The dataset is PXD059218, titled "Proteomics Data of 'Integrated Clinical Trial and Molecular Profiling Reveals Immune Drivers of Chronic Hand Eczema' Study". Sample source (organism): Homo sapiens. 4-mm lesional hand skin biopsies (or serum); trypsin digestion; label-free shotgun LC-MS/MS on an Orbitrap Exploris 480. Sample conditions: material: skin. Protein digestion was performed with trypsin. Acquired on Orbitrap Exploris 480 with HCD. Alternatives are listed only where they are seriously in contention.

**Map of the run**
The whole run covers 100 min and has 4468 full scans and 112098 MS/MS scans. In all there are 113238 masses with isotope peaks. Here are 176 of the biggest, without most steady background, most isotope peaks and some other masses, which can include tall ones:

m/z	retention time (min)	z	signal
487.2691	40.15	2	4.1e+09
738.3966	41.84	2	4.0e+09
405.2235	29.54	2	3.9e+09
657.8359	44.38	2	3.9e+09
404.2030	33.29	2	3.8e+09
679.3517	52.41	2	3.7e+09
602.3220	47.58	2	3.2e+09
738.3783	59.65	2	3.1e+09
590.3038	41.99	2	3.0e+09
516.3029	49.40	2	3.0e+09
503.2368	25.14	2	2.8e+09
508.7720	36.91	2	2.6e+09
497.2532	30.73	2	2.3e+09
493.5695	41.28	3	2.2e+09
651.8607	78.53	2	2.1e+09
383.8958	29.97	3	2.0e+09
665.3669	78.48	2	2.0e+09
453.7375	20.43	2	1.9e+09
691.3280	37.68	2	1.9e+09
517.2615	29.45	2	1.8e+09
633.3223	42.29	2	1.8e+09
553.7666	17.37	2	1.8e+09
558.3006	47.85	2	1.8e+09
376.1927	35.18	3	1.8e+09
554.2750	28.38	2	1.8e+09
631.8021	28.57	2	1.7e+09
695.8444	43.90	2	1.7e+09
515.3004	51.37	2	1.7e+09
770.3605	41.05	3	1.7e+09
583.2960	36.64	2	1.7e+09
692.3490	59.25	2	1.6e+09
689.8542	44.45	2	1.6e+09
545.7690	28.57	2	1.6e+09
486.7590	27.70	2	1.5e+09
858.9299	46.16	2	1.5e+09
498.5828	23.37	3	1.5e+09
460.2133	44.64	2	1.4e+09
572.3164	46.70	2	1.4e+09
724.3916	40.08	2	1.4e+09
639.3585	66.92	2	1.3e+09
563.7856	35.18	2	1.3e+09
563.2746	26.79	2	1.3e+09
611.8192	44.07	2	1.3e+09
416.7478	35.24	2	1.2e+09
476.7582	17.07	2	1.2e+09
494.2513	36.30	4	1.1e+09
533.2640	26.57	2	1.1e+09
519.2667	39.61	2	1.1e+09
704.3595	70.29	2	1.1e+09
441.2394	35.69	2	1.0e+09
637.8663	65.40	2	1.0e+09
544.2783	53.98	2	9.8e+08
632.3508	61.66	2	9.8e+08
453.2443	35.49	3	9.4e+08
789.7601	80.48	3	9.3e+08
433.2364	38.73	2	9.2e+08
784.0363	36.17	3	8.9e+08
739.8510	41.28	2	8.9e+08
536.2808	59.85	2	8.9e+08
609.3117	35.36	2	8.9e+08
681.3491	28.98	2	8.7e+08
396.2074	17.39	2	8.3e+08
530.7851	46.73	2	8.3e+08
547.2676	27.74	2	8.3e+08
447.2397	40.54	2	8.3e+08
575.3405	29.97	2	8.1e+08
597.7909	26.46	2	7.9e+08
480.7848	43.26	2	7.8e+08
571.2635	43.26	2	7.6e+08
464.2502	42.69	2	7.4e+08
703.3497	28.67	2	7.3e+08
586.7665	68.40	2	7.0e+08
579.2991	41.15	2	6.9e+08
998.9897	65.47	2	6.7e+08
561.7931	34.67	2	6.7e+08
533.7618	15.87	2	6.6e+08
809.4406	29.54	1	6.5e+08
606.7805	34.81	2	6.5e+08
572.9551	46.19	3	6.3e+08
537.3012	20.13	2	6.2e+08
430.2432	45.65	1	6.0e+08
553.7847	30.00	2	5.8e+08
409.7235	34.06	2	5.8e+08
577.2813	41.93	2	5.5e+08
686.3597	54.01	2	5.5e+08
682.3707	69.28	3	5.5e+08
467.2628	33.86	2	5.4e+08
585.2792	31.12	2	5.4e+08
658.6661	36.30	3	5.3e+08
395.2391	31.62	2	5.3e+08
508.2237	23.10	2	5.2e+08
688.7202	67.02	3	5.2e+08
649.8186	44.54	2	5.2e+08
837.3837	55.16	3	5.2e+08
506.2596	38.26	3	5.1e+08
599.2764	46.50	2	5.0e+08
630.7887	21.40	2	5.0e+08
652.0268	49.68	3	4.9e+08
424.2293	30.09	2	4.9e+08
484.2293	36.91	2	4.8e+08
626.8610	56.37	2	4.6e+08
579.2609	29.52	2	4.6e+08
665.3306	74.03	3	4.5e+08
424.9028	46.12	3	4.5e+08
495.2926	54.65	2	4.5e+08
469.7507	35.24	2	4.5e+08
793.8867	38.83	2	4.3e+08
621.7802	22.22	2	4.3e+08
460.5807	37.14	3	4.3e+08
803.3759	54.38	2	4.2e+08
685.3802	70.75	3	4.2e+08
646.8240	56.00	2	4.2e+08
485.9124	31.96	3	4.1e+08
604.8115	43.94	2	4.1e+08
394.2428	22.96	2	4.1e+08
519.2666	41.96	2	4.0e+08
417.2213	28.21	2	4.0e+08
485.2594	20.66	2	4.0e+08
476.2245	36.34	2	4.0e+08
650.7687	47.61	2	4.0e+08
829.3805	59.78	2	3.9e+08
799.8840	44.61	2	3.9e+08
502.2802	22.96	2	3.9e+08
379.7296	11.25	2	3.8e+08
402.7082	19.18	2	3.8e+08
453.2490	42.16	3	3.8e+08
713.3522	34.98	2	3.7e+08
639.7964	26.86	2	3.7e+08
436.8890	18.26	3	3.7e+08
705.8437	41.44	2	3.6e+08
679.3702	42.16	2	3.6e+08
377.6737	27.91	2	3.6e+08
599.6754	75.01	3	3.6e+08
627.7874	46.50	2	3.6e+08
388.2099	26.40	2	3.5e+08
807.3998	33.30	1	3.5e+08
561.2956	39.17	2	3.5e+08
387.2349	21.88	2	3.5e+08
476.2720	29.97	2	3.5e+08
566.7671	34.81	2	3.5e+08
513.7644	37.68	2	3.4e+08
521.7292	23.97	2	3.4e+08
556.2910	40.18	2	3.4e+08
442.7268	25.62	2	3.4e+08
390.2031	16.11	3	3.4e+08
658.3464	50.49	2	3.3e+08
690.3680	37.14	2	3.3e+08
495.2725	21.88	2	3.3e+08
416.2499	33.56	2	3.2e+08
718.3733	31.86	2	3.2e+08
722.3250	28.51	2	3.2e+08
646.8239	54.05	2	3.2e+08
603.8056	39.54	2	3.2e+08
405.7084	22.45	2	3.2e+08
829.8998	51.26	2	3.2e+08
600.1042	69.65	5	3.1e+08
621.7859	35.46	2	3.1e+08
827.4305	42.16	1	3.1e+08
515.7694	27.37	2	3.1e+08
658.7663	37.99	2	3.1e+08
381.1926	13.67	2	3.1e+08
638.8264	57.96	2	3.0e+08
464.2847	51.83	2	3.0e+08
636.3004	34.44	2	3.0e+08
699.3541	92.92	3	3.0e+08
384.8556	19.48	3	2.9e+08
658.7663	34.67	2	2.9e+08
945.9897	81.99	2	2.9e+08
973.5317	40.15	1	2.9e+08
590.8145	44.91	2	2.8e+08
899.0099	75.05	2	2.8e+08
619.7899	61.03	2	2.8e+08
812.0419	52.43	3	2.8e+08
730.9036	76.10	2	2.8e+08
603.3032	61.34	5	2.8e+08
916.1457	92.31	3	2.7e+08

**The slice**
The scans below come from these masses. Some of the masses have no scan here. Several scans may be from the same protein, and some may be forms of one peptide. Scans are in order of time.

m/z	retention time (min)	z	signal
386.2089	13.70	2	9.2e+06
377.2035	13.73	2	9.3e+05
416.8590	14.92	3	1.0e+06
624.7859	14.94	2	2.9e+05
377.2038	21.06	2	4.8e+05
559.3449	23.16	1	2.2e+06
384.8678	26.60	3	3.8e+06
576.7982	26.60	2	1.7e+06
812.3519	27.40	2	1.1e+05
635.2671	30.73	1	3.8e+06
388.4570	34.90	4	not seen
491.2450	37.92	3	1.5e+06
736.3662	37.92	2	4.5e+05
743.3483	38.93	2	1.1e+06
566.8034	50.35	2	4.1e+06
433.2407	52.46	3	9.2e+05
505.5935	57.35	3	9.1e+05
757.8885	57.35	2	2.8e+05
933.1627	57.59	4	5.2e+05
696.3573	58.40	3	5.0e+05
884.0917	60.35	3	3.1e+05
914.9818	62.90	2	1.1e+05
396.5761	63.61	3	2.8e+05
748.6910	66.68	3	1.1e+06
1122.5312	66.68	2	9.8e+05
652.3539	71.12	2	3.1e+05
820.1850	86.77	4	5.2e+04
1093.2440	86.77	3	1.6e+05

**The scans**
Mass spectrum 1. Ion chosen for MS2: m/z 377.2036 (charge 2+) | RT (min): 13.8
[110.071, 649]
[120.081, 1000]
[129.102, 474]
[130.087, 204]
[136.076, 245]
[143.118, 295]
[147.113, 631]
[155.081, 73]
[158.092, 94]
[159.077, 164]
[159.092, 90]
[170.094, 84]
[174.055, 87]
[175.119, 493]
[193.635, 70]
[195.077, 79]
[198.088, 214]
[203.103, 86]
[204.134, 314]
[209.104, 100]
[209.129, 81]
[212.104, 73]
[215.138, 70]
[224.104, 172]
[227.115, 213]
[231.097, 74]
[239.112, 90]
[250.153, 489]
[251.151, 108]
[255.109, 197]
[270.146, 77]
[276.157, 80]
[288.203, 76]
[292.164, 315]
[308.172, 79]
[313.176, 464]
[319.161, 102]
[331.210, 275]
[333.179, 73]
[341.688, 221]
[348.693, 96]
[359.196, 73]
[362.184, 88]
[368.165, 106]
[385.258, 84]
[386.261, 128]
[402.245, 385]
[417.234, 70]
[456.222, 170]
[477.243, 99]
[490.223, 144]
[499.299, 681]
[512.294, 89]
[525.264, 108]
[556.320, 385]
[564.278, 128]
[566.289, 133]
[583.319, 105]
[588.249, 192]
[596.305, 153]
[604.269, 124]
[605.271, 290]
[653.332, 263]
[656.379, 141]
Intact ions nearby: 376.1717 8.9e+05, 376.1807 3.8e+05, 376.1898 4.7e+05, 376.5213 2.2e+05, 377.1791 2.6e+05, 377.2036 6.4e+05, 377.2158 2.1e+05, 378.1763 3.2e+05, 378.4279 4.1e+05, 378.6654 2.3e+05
What it could be:
1. GAS[Dehydrated]GPAGVR (fairly high)
Source protein: Collagen alpha-2(I) chain (COL1A2, P08123)
Labelled peaks: {"499.299": "y5", "175.119": "y1", "250.153": "y5++", "313.176": "y7++", "402.245": "y4", "556.320": "y6", "331.210": "y3", "198.088": "b3", "227.115": "a4", "255.109": "b4", "224.104": "internal-S[Dehydrated]GP", "348.693": "y8++", "158.092": "y1-NH3", "170.094": "a3"}

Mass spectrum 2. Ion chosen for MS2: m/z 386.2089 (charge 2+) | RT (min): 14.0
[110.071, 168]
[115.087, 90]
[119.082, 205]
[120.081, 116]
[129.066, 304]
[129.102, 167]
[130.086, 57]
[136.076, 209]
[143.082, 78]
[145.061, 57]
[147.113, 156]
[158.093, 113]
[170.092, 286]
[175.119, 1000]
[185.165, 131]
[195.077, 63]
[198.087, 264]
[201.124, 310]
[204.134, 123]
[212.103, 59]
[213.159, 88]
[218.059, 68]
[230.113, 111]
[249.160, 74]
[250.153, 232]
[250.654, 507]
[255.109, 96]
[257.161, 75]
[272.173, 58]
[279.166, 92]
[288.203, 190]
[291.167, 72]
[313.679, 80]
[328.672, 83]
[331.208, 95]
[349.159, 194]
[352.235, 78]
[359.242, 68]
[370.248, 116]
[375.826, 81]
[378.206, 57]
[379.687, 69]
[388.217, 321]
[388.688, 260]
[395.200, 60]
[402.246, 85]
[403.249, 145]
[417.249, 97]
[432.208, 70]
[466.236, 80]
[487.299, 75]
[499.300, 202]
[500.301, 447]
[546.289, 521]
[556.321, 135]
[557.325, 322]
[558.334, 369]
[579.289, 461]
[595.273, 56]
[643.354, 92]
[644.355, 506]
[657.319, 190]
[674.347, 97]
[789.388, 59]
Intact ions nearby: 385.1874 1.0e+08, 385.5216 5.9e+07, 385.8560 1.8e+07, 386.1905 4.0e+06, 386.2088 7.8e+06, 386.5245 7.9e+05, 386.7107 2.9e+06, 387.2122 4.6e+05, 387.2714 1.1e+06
Compared with scan 1, this peptide measures about 18.01 Da heavier. The peaks in common include that scan's y1, y3, y4, y5, y5++ and y6.
What it could be:
1. GASGPAGVR (high)
Source protein: Collagen alpha-2(I) chain (COL1A2, P08123)
Labelled peaks: {"175.119": "y1", "579.289": "b8-H2O", "129.066": "b2", "198.087": "b3-H2O", "250.153": "y5++", "499.300": "y5", "556.321": "y6", "158.093": "y1-NH3", "255.109": "b4-H2O", "331.208": "y3", "643.354": "y7", "402.246": "y4", "257.161": "y2-NH3"}

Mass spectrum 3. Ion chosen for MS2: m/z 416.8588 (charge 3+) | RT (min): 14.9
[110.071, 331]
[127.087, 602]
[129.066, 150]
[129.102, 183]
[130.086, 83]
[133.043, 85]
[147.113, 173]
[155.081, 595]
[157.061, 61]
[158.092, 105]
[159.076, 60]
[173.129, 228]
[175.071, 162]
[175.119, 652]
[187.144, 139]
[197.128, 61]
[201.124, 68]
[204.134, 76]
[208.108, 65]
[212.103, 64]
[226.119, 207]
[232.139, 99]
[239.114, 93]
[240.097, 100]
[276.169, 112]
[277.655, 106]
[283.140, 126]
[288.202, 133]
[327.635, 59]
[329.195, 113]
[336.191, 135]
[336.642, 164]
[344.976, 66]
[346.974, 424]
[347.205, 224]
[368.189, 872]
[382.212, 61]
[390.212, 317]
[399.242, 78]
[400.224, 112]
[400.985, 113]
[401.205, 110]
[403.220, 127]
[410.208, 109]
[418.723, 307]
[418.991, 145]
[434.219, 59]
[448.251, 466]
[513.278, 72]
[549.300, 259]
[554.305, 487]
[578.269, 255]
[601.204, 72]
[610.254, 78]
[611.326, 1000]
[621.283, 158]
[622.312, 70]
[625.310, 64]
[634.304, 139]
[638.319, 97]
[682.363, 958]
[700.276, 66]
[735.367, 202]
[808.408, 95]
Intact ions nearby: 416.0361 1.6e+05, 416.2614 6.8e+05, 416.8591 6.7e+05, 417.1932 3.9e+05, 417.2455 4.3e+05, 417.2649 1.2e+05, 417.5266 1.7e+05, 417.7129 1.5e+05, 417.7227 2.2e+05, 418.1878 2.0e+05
What it could be:
1. DSTHC[Carbamidomethyl]VTTATR (high)
Source protein: Secreted Ly-6/uPAR domain-containing protein 2 (SLURP2, P0DP57) (or a close relative)
Labelled peaks: {"175.119": "y1", "448.251": "y4", "110.071": "immonium H", "549.300": "y5", "347.205": "y3", "175.071": "a2", "329.195": "y3-H2O", "276.169": "y2", "158.092": "y1-NH3", "808.408": "y7", "133.043": "immonium C(cam)", "601.204": "b5", "700.276": "b6"}

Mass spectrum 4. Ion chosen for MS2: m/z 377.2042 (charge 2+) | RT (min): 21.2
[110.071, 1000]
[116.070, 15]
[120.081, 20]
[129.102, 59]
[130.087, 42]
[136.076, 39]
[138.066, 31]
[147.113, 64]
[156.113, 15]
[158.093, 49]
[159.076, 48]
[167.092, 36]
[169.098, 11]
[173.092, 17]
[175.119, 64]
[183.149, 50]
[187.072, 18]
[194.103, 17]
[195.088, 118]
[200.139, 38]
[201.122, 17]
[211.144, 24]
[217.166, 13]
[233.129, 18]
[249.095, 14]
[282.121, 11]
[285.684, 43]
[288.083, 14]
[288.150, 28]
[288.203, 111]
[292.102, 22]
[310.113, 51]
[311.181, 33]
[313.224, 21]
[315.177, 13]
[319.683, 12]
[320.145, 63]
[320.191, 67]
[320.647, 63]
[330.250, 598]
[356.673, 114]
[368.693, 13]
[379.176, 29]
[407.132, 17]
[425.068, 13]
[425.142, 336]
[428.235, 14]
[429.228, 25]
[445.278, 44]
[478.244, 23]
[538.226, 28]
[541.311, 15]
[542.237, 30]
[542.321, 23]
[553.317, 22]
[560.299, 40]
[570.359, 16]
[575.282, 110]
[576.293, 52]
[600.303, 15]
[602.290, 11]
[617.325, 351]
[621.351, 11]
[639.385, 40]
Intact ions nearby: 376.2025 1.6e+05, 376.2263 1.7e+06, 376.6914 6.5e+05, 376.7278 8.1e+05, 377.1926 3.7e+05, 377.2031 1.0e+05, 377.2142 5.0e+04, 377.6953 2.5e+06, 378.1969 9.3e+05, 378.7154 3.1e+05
What it could be:
1. HGSPSLR (fairly high)
Source protein: Cardiomyopathy-associated protein 5 (CMYA5, Q8N3K9)
Labelled peaks: {"110.071": "immonium H", "195.088": "b2", "288.203": "y2", "175.119": "y1", "158.093": "y1-NH3", "167.092": "a2", "379.176": "b4", "541.311": "y5-H2O", "368.693": "prec-NH3++", "282.121": "b3"}

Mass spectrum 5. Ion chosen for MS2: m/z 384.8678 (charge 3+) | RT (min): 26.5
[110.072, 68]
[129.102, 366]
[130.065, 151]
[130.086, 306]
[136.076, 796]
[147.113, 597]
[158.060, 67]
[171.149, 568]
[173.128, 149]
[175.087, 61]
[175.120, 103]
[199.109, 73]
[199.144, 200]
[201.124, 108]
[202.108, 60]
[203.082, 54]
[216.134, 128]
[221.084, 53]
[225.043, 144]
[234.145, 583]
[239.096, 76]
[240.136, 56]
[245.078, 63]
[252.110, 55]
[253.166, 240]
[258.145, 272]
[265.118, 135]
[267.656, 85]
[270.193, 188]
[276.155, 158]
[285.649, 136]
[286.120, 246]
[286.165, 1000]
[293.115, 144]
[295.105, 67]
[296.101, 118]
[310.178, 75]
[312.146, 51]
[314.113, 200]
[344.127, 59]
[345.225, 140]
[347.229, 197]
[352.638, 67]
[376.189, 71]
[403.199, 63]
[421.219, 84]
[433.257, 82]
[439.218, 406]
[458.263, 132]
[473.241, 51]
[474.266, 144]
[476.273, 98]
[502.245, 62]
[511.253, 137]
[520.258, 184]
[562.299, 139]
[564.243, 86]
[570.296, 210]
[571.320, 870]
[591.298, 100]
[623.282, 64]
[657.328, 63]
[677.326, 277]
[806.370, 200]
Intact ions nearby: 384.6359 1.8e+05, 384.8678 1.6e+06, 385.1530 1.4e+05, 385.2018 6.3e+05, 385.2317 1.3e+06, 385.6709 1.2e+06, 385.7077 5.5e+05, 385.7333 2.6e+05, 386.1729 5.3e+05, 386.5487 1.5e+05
What it could be:
1. IRYEDEISK (high)
Source protein: Keratin, type II cytoskeletal 80 (KRT80, Q6KB66) (or a close relative)
Labelled peaks: {"136.076": "immonium Y", "147.113": "y1", "234.145": "y2", "129.102": "y1-H2O", "130.086": "y1-NH3", "677.326": "b5", "253.166": "b2-NH3", "806.370": "b6", "347.229": "y3", "270.193": "b2", "520.258": "y8++", "562.299": "b4", "511.253": "y8-H2O++", "458.263": "y4-H2O", "216.134": "y2-H2O", "591.298": "y5", "476.273": "y4", "564.243": "internal-RYED", "433.257": "b3"}

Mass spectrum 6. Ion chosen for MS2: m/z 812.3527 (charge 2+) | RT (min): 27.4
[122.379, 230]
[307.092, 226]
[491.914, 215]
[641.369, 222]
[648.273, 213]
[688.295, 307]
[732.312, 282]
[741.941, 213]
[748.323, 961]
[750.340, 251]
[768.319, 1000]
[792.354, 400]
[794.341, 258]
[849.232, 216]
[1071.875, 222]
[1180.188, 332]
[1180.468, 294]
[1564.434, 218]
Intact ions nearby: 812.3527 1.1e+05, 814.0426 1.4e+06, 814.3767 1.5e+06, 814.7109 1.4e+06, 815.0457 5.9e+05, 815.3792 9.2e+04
What it could be:
1. MGEQEEKMQEQEK (low)
Source protein: Golgin subfamily A member 6-like protein 1 (GOLGA6L1, Q8N7Z2) (or a close relative), if the peptide is right
Labelled peaks: {"792.354": "y6"}

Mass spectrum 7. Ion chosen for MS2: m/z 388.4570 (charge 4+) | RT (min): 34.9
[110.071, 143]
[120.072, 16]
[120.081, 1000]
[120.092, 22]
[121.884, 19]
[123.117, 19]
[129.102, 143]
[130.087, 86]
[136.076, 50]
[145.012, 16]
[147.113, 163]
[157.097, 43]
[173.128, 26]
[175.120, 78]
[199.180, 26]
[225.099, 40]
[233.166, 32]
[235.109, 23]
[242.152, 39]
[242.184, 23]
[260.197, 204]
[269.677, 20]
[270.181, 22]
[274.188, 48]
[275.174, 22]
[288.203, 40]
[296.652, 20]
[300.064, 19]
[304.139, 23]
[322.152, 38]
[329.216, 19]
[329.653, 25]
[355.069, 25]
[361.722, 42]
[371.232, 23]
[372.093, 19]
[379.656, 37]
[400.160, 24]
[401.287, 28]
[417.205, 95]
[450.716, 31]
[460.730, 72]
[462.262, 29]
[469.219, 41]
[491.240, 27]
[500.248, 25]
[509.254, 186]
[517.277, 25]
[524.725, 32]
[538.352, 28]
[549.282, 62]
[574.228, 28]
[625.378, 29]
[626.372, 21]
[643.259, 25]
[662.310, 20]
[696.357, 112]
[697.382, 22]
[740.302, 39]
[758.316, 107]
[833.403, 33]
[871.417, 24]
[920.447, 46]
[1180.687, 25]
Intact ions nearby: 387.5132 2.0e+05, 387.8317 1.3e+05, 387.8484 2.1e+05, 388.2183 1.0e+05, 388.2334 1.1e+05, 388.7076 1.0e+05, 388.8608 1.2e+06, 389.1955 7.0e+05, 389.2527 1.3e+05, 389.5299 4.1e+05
What it could be:
1. QLHEFSSPSHLLR (high)
Source protein: Tumor protein 63 (TP63, Q9H3D4)
Labelled peaks: {"120.081": "immonium F", "110.071": "immonium H", "175.120": "y1", "361.722": "y6++", "288.203": "y2", "242.152": "b2", "322.152": "internal-PSH", "625.378": "y5", "538.352": "y4", "401.287": "y3", "304.139": "internal-PSH-H2O", "269.677": "y4++"}

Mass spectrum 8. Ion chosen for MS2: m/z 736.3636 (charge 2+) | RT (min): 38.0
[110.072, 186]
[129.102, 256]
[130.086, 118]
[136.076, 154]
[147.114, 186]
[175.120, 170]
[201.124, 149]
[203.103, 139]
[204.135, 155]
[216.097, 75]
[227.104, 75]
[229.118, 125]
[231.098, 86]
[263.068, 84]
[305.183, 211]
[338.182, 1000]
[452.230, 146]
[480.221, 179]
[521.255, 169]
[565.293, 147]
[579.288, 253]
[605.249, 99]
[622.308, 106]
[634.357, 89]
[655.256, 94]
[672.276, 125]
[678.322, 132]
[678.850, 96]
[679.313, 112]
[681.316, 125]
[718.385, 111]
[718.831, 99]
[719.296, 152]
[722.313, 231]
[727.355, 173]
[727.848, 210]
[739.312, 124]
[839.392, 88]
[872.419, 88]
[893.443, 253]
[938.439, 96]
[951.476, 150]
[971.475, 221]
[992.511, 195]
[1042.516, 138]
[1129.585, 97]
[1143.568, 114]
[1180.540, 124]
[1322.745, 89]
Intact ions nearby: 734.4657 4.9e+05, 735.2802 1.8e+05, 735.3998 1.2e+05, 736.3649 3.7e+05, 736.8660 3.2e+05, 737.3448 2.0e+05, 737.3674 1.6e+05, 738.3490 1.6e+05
What it could be:
1. DLNHVC[Carbamidomethyl]VISETGK (high)
Source protein: Hypoxanthine-guanine phosphoribosyltransferase (HPRT1, P00492)
Labelled peaks: {"129.102": "y1-H2O", "579.288": "b5", "893.443": "y8", "305.183": "y3", "727.848": "prec-NH3++", "992.511": "y9", "110.072": "immonium H", "147.114": "y1", "480.221": "b4", "727.355": "prec-H2O++", "521.255": "y5", "204.135": "y2", "951.476": "b8", "201.124": "a2", "565.293": "y10++", "452.230": "a4", "203.103": "internal-ET-CO", "229.118": "b2", "739.312": "b6", "130.086": "y1-NH3", "622.308": "y11++", "1129.585": "y10", "678.850": "y12++", "231.098": "internal-ET"}

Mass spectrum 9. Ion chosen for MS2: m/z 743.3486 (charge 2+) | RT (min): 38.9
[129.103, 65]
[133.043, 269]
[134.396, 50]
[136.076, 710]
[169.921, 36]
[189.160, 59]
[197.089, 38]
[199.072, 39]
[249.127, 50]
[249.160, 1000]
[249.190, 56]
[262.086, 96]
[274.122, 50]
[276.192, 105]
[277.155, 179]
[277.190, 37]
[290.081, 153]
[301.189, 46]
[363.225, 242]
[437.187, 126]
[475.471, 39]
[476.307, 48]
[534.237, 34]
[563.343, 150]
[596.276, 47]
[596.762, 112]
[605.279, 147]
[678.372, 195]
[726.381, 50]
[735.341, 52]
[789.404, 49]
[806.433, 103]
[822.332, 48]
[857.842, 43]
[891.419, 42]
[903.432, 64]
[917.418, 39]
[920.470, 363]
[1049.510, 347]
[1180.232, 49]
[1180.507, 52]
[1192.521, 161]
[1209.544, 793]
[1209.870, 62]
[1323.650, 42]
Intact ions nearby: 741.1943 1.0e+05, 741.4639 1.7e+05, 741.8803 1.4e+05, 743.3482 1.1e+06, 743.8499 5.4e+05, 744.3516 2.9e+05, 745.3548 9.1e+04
What it could be: not identified

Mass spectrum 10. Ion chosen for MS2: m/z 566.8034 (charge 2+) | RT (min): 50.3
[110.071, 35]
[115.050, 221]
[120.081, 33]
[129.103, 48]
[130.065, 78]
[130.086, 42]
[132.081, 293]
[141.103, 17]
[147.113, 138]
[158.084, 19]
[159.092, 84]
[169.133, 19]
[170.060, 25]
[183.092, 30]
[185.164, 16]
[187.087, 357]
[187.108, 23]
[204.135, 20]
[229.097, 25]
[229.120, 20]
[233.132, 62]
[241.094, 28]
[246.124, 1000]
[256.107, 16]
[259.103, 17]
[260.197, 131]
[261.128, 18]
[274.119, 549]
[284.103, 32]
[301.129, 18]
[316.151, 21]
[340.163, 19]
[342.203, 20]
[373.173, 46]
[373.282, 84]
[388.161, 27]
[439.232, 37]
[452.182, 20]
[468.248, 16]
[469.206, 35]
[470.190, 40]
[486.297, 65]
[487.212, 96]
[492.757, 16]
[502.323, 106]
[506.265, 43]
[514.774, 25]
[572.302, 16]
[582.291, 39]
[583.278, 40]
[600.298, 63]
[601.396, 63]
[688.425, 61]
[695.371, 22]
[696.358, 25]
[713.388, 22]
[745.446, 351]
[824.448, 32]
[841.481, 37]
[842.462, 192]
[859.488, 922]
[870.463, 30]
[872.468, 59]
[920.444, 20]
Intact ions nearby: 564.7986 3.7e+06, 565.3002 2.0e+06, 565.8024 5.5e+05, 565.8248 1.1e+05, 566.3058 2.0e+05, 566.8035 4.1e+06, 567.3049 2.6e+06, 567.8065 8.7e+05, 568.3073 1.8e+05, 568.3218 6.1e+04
What it could be:
1. SWNGSVEILK (high)
Source protein: Protein-glutamine gamma-glutamyltransferase E (TGM3, Q08188)
Labelled peaks: {"246.124": "a2", "859.488": "y8", "274.119": "b2", "745.446": "y7", "842.462": "y8-NH3", "147.113": "y1", "260.197": "y2", "502.323": "y4", "373.282": "y3", "159.092": "immonium W", "601.396": "y5", "688.425": "y6", "129.103": "y1-H2O", "373.173": "internal-GSVE", "130.086": "y1-NH3", "841.481": "y8-H2O", "241.094": "internal-NGS-H2O", "388.161": "b3", "514.774": "y9-NH3++", "187.108": "internal-SV", "316.151": "internal-SVE", "229.120": "internal-VE", "342.203": "internal-VEI", "301.129": "internal-WN", "259.103": "internal-NGS", "256.107": "b2-H2O"}

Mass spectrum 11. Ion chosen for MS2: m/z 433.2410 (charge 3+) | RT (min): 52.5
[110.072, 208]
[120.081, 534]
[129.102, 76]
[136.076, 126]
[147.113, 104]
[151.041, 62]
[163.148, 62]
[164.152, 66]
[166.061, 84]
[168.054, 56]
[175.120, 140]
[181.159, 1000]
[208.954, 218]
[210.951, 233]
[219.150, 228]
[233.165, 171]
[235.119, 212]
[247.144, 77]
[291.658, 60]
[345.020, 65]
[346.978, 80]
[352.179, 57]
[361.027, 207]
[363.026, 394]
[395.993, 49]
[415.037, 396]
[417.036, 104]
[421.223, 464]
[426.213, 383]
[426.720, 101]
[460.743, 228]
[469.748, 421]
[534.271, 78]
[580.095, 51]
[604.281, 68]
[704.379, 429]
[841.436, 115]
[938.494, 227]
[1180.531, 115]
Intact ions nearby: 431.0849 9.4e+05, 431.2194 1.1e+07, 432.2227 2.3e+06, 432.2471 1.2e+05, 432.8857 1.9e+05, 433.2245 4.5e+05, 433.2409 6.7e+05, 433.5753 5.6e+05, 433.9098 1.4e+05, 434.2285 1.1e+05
What it could be:
1. VFIPHGLIMDR (high)
Source protein: Hypoxanthine-guanine phosphoribosyltransferase (HPRT1, P00492)
Labelled peaks: {"120.081": "immonium F", "421.223": "y7++", "704.379": "y6", "469.748": "y8++", "219.150": "a2", "460.743": "y8-H2O++", "938.494": "y8", "235.119": "internal-PH", "110.072": "immonium H", "175.120": "y1", "841.436": "y7", "534.271": "y4", "247.144": "b2"}

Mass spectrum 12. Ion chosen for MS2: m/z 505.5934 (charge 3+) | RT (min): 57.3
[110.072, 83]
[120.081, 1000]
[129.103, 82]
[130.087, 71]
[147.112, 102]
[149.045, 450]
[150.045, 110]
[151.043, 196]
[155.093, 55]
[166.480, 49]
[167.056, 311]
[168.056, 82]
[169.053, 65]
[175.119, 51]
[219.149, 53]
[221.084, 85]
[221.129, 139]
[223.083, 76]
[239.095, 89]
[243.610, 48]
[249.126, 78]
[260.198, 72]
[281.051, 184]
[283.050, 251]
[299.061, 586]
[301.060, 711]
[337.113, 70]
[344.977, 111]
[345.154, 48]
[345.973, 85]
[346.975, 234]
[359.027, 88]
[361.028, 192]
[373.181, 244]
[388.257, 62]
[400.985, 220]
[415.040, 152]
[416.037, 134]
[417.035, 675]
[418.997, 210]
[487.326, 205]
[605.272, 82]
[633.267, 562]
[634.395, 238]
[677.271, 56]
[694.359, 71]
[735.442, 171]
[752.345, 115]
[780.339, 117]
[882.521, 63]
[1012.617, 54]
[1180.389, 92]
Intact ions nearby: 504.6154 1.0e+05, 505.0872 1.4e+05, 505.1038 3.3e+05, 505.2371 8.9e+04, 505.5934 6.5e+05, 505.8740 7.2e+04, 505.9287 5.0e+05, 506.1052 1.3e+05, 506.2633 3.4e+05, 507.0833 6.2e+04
What it could be:
1. RTDMEFTFVQLK (high)
Source protein: Keratin, type II cytoskeletal 80 (KRT80, Q6KB66) (or a close relative)
Labelled peaks: {"120.081": "immonium F", "633.267": "b5", "373.181": "b3", "634.395": "y5", "487.326": "y4", "735.442": "y6", "780.339": "b6", "752.345": "a6", "147.112": "y1", "129.103": "y1-H2O", "605.272": "a5", "260.198": "y2", "130.087": "y1-NH3", "388.257": "y3", "243.610": "b4-H2O++"}

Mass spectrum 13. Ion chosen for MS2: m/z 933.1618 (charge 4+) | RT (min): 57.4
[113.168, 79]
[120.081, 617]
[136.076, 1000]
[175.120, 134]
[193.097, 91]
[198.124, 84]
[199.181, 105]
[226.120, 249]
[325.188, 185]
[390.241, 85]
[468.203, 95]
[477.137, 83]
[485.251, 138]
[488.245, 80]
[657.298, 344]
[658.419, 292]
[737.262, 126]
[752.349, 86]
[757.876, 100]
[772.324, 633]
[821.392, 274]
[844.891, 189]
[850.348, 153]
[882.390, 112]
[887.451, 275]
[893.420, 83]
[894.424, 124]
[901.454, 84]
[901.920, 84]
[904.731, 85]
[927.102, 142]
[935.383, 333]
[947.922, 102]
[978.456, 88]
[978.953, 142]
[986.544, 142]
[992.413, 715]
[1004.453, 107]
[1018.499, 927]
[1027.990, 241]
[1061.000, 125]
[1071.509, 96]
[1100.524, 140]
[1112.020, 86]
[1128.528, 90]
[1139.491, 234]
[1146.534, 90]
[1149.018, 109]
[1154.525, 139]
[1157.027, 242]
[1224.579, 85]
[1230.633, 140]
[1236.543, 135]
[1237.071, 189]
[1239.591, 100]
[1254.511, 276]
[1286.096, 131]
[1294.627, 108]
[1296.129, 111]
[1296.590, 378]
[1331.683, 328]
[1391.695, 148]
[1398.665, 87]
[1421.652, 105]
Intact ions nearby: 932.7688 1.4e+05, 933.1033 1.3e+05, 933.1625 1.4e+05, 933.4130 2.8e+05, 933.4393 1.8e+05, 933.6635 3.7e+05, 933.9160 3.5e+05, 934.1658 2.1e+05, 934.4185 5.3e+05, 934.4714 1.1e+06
What it could be:
1. GPQGHQGP[Oxidation]AGPPGPP[Oxidation]GP[Oxidation]PGPP[Oxidation]GVSGGGYDFGYDGDFYR (very low)
2. GPQGHQGP[Oxidation]AGPPGP[Oxidation]PGPP[Oxidation]GPP[Oxidation]GVSGGGYDFGYDGDFYR (very low)
3. GPQGHQGPAGPP[Oxidation]GP[Oxidation]PGP[Oxidation]PGPP[Oxidation]GVSGGGYDFGYDGDFYR (very low)
The fragments leave the site open.
Source protein: Collagen alpha-2(I) chain (COL1A2, P08123), if the peptide is right
Labelled peaks (top candidate): {"136.076": "immonium Y", "992.413": "y8", "772.324": "y6", "120.081": "immonium F", "657.298": "y5", "935.383": "y7", "1254.511": "y10", "226.120": "internal-PQ", "1157.027": "b27++", "1027.990": "b23++", "1139.491": "y9", "844.891": "b19++", "978.953": "b22++ iso1", "1154.525": "b13", "485.251": "y3", "175.120": "y1", "1421.652": "b16", "1071.509": "b24++", "468.203": "y7++", "1128.528": "b26++", "978.456": "b22++", "198.124": "internal-PQ-CO", "893.420": "b20++"}

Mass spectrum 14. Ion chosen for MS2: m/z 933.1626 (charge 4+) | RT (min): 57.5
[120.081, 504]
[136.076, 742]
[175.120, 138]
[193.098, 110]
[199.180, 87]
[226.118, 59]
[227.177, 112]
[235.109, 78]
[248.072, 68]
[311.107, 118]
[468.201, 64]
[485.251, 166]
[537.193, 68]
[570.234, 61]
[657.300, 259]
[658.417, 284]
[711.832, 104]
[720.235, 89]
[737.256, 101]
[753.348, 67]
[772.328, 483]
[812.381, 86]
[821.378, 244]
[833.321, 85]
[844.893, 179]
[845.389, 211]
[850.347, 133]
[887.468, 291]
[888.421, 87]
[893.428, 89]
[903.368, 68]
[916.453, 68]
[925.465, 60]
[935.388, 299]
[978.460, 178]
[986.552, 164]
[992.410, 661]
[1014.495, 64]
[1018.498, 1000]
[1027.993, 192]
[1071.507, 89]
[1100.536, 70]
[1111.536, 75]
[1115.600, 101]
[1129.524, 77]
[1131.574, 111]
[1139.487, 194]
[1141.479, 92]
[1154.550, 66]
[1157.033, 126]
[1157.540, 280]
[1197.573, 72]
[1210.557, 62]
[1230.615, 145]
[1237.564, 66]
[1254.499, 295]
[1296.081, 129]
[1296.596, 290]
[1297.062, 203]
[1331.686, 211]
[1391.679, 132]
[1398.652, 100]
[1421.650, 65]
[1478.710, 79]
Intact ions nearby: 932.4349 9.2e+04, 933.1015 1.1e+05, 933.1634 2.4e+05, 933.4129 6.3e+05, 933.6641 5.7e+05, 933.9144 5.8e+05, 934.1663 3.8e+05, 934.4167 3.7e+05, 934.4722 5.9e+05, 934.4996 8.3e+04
What it could be: unidentified

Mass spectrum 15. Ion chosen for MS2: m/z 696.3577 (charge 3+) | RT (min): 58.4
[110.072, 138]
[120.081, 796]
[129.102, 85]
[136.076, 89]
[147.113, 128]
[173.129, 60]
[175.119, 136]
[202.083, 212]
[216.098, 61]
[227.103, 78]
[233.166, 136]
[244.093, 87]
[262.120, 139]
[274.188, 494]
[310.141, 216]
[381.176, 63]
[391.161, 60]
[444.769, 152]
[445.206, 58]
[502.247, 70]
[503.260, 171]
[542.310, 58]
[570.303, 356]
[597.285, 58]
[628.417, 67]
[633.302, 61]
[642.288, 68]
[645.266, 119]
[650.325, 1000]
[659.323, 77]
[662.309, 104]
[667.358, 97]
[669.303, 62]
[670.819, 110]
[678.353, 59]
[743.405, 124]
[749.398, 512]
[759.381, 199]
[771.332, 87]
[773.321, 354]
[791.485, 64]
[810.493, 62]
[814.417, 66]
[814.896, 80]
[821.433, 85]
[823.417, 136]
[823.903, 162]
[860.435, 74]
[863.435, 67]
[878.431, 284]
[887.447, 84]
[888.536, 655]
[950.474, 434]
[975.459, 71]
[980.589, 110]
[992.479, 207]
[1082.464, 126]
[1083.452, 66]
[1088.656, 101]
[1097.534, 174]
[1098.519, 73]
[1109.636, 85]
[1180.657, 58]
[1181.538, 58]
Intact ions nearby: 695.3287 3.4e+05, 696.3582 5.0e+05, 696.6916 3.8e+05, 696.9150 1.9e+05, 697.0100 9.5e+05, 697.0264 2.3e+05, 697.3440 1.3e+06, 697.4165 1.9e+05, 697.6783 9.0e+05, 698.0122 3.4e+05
What it could be:
1. HSYAGEQPETVPYLLLNR (fairly high)
Source protein: Protein FAM83B (FAM83B, Q5T0W9)
Labelled peaks: {"888.536": "y7", "773.321": "b7", "444.769": "y7++", "110.072": "immonium H", "175.119": "y1", "1082.464": "b10-H2O", "645.266": "b6", "1088.656": "y9", "136.076": "immonium Y", "628.417": "y5", "1083.452": "b10-NH3", "791.485": "y6", "1181.538": "b11-H2O"}

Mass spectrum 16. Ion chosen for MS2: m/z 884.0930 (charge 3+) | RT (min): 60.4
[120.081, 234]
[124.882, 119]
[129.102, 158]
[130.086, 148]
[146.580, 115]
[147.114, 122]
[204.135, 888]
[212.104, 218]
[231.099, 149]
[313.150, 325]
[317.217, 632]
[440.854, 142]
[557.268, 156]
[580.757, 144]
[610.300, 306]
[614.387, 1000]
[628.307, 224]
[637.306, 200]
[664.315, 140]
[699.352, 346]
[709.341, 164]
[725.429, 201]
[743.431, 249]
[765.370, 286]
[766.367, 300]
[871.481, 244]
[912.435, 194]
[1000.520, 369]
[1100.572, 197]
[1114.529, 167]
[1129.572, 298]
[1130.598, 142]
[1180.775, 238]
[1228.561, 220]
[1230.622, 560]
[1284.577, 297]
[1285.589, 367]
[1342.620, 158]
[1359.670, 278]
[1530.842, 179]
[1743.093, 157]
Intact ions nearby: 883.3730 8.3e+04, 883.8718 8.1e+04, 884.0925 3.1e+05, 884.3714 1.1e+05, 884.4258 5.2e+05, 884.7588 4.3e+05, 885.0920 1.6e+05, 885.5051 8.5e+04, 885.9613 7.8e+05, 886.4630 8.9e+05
What it could be:
1. PNTPFAATSSM[Oxidation]GLETEEQEPSIIGK (high)
Source protein: Protein-glutamine gamma-glutamyltransferase E (TGM3, Q08188)
Labelled peaks: {"614.387": "y6", "204.135": "y2", "317.217": "y3", "1230.622": "y11", "1000.520": "y9", "699.352": "b7", "313.150": "b3", "610.300": "b6-H2O", "1129.572": "y10", "1359.670": "y12", "743.431": "y7", "871.481": "y8", "120.081": "immonium F", "628.307": "b6", "212.104": "b2", "725.429": "y7-H2O", "129.102": "y1-H2O", "1342.620": "y12-NH3", "557.268": "b5", "231.099": "internal-ET", "130.086": "y1-NH3", "147.114": "y1"}

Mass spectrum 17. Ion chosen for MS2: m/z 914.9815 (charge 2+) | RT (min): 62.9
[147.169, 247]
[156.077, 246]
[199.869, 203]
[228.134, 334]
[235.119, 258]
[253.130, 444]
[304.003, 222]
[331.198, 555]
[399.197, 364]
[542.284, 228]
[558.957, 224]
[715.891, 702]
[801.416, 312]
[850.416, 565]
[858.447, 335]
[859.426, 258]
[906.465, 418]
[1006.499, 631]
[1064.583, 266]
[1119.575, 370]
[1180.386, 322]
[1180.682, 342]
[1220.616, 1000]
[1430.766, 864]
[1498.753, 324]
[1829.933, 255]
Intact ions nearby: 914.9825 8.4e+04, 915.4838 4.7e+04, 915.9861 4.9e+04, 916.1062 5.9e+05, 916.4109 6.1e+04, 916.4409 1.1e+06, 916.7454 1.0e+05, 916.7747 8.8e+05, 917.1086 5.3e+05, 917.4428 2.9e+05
What it could be:
1. INGNPITIFQERDPSK (high)
Source protein: Glyceraldehyde-3-phosphate dehydrogenase (GAPDH, P04406)
Labelled peaks: {"1220.616": "y10", "1430.766": "y12", "715.891": "y12++", "1006.499": "y8", "331.198": "y3", "906.465": "prec-NH3++", "1119.575": "y9", "399.197": "b4", "858.447": "y15++", "228.134": "b2", "1498.753": "b13", "801.416": "y14++", "859.426": "y7"}

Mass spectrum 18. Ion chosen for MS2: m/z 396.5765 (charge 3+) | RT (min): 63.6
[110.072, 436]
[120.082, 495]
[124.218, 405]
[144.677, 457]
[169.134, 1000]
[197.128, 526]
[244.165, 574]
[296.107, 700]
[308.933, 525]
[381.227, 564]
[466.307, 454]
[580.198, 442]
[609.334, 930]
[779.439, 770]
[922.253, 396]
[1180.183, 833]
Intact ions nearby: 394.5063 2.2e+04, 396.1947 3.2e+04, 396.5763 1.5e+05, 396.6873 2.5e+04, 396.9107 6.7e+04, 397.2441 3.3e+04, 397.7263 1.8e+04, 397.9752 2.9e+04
What it could be:
1. VPEKKAPPPPK (low)
Source protein: Titin (TTN, Q8WZ42), if the peptide is right
Labelled peaks: {"169.134": "a2", "244.165": "y2", "197.128": "b2"}

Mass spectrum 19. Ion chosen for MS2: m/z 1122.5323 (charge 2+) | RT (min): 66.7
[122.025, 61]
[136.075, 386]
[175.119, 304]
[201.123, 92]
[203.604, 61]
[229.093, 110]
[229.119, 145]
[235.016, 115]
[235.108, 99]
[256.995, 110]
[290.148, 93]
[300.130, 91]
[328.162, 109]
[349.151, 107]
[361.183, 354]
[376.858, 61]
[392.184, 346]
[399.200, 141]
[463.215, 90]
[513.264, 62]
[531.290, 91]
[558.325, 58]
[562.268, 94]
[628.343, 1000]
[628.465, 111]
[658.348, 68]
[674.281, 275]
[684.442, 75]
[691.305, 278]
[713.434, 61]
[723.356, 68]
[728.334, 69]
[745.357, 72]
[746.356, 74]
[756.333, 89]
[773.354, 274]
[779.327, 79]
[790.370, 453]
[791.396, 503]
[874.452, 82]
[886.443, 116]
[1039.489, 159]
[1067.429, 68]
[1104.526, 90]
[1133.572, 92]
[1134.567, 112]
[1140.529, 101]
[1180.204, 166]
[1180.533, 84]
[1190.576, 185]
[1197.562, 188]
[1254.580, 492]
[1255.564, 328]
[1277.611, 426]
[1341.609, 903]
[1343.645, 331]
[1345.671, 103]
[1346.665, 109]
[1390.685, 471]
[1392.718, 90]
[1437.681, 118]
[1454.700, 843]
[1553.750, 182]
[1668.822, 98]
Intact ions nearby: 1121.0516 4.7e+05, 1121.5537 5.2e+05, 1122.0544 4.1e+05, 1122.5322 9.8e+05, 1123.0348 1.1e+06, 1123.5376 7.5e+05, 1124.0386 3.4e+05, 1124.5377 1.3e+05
What it could be:
1. DLYANNVLSGGTTM[Oxidation]YPGIADR (high)
Source protein: Actin, alpha cardiac muscle 1 (ACTC1, P68032) (or a close relative)
Labelled peaks: {"628.343": "y6", "1341.609": "y13", "1454.700": "y14", "791.396": "y7", "1254.580": "y12", "790.370": "b7", "1277.611": "y13-CH4SO", "136.075": "immonium Y", "361.183": "y3", "392.184": "b3", "175.119": "y1", "691.305": "b6", "674.281": "b6-NH3", "773.354": "b7-NH3", "1197.562": "y11", "1190.576": "y12-CH4SO", "1553.750": "y15", "1039.489": "y9", "229.119": "b2", "399.200": "internal-ANNV", "1437.681": "y14-NH3", "886.443": "b8-NH3", "229.093": "internal-NN", "328.162": "internal-NNV", "349.151": "internal-YAN", "1140.529": "y10", "235.108": "internal-YA", "562.268": "y10-NH3++", "290.148": "y2", "201.123": "a2", "300.130": "internal-ANN", "531.290": "y5", "463.215": "b4", "1104.526": "b11", "1180.533": "y11-NH3"}

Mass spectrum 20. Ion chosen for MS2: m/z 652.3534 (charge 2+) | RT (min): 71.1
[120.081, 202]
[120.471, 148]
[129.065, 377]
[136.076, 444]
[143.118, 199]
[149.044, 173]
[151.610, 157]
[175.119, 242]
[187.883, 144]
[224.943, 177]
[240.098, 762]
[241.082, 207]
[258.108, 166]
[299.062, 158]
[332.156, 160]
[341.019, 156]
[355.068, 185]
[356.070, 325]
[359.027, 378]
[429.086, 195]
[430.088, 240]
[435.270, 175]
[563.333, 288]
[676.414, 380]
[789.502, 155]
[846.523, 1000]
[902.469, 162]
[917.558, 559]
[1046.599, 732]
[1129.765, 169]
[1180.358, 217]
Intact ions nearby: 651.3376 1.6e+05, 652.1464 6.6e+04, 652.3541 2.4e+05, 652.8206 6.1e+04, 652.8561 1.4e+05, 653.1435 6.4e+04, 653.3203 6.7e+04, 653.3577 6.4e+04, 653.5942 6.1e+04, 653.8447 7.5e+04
What it could be:
1. EQEAGLLQFLR (high)
Source protein: Hsp70-binding protein 1 (HSPBP1, Q9NZL4)
Labelled peaks: {"846.523": "y7", "240.098": "b2-H2O", "1046.599": "y9", "917.558": "y8", "676.414": "y5", "129.065": "internal-AG", "563.333": "y4", "175.119": "y1", "241.082": "b2-NH3", "120.081": "immonium F", "435.270": "y3", "258.108": "b2", "789.502": "y6"}

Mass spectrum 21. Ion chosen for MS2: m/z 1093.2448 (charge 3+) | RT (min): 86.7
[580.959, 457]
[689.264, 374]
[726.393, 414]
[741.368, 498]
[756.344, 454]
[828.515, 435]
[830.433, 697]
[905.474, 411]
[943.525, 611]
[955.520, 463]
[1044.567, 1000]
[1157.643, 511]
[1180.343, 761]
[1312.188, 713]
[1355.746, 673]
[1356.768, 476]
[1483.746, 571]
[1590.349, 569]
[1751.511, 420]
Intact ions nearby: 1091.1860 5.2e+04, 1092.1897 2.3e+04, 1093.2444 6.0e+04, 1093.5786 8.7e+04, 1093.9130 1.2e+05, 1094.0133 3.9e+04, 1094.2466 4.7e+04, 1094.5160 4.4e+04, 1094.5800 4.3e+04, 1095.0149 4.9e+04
What it could be:
1. VPDESEVVVERDIILDNPTLTLEVLNEAR (low)
Source protein: Protein-glutamine gamma-glutamyltransferase E (TGM3, Q08188), if the peptide is right
Labelled peaks: {"1044.567": "y9", "830.433": "y7", "1355.746": "y12", "943.525": "y8", "1157.643": "y10", "756.344": "b7", "726.393": "y13-H2O++"}

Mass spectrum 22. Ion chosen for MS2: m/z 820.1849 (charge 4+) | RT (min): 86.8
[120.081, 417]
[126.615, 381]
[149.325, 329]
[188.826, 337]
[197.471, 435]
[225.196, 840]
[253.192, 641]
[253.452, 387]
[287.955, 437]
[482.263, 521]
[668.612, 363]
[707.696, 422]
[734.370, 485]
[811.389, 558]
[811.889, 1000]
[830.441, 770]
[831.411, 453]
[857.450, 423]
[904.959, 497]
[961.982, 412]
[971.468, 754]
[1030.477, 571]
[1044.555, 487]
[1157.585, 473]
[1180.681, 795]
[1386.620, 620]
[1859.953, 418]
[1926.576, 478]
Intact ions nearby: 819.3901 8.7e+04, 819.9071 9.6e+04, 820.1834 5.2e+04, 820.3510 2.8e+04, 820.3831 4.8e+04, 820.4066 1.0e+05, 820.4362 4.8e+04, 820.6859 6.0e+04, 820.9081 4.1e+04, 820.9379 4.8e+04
What it could be:
1. VPDESEVVVERDIILDNPTLTLEVLNEAR (low)
Source protein: Protein-glutamine gamma-glutamyltransferase E (TGM3, Q08188), if the peptide is right
Labelled peaks: {"830.441": "y7", "904.959": "b16++", "1044.555": "y9", "734.370": "b13++", "961.982": "b17++"}

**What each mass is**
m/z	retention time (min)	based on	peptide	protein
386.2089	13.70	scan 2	GASGPAGVR	COL1A2
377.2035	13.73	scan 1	GAS[Dehydrated]GPAGVR	COL1A2
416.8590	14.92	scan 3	DSTHC[Carbamidomethyl]VTTATR	SLURP2 (or a close relative)
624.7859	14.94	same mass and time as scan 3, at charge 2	DSTHC[Carbamidomethyl]VTTATR	SLURP2 (or a close relative)
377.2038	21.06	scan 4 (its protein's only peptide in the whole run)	HGSPSLR	CMYA5 (rests on one peptide)
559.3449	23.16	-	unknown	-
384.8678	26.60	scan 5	IRYEDEISK	KRT80 (or a close relative)
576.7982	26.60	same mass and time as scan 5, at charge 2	IRYEDEISK	KRT80 (or a close relative)
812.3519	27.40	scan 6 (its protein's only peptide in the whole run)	MGEQEEKMQEQEK (uncertain)	GOLGA6L1 (or a close relative), if the peptide is right (rests on one peptide)
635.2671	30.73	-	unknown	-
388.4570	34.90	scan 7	QLHEFSSPSHLLR	TP63
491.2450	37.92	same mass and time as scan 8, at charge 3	DLNHVC[Carbamidomethyl]VISETGK	HPRT1
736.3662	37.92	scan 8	DLNHVC[Carbamidomethyl]VISETGK	HPRT1
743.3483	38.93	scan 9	unknown	-
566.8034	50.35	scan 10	SWNGSVEILK	TGM3
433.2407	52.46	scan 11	VFIPHGLIMDR	HPRT1
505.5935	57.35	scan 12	RTDMEFTFVQLK	KRT80 (or a close relative)
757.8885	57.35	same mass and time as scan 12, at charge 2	RTDMEFTFVQLK	KRT80 (or a close relative)
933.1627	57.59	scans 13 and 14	GPQGHQGP[Oxidation]AGPPGPP[Oxidation]GP[Oxidation]PGPP[Oxidation]GVSGGGYDFGYDGDFYR (only a guess)	COL1A2, if the peptide is right
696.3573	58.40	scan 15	HSYAGEQPETVPYLLLNR	FAM83B
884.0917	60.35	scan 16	PNTPFAATSSM[Oxidation]GLETEEQEPSIIGK	TGM3
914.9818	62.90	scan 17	INGNPITIFQERDPSK	GAPDH
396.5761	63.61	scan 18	VPEKKAPPPPK (uncertain)	TTN, if the peptide is right
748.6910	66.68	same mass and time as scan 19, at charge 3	DLYANNVLSGGTTM[Oxidation]YPGIADR	ACTC1 (or a close relative)
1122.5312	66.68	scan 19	DLYANNVLSGGTTM[Oxidation]YPGIADR	ACTC1 (or a close relative)
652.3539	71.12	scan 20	EQEAGLLQFLR	HSPBP1
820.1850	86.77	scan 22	VPDESEVVVERDIILDNPTLTLEVLNEAR (uncertain)	TGM3, if the peptide is right
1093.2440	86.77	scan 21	VPDESEVVVERDIILDNPTLTLEVLNEAR (uncertain)	TGM3, if the peptide is right

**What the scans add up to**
- Scans 5 and 12: 2 peptides of Keratin, type II cytoskeletal 80 (KRT80, Q6KB66). These scans cover residues 169-189 of its 452 residues.
- Scans 8 and 11: 2 peptides of Hypoxanthine-guanine phosphoribosyltransferase (HPRT1, P00492). These scans cover residues 35-45 and 201-213 of its 218 residues.
- Scans 10 and 16: 2 peptides of Protein-glutamine gamma-glutamyltransferase E (TGM3, Q08188). These scans cover residues 249-258 and 462-486 of its 693 residues. Scans 21 and 22 may belong here too.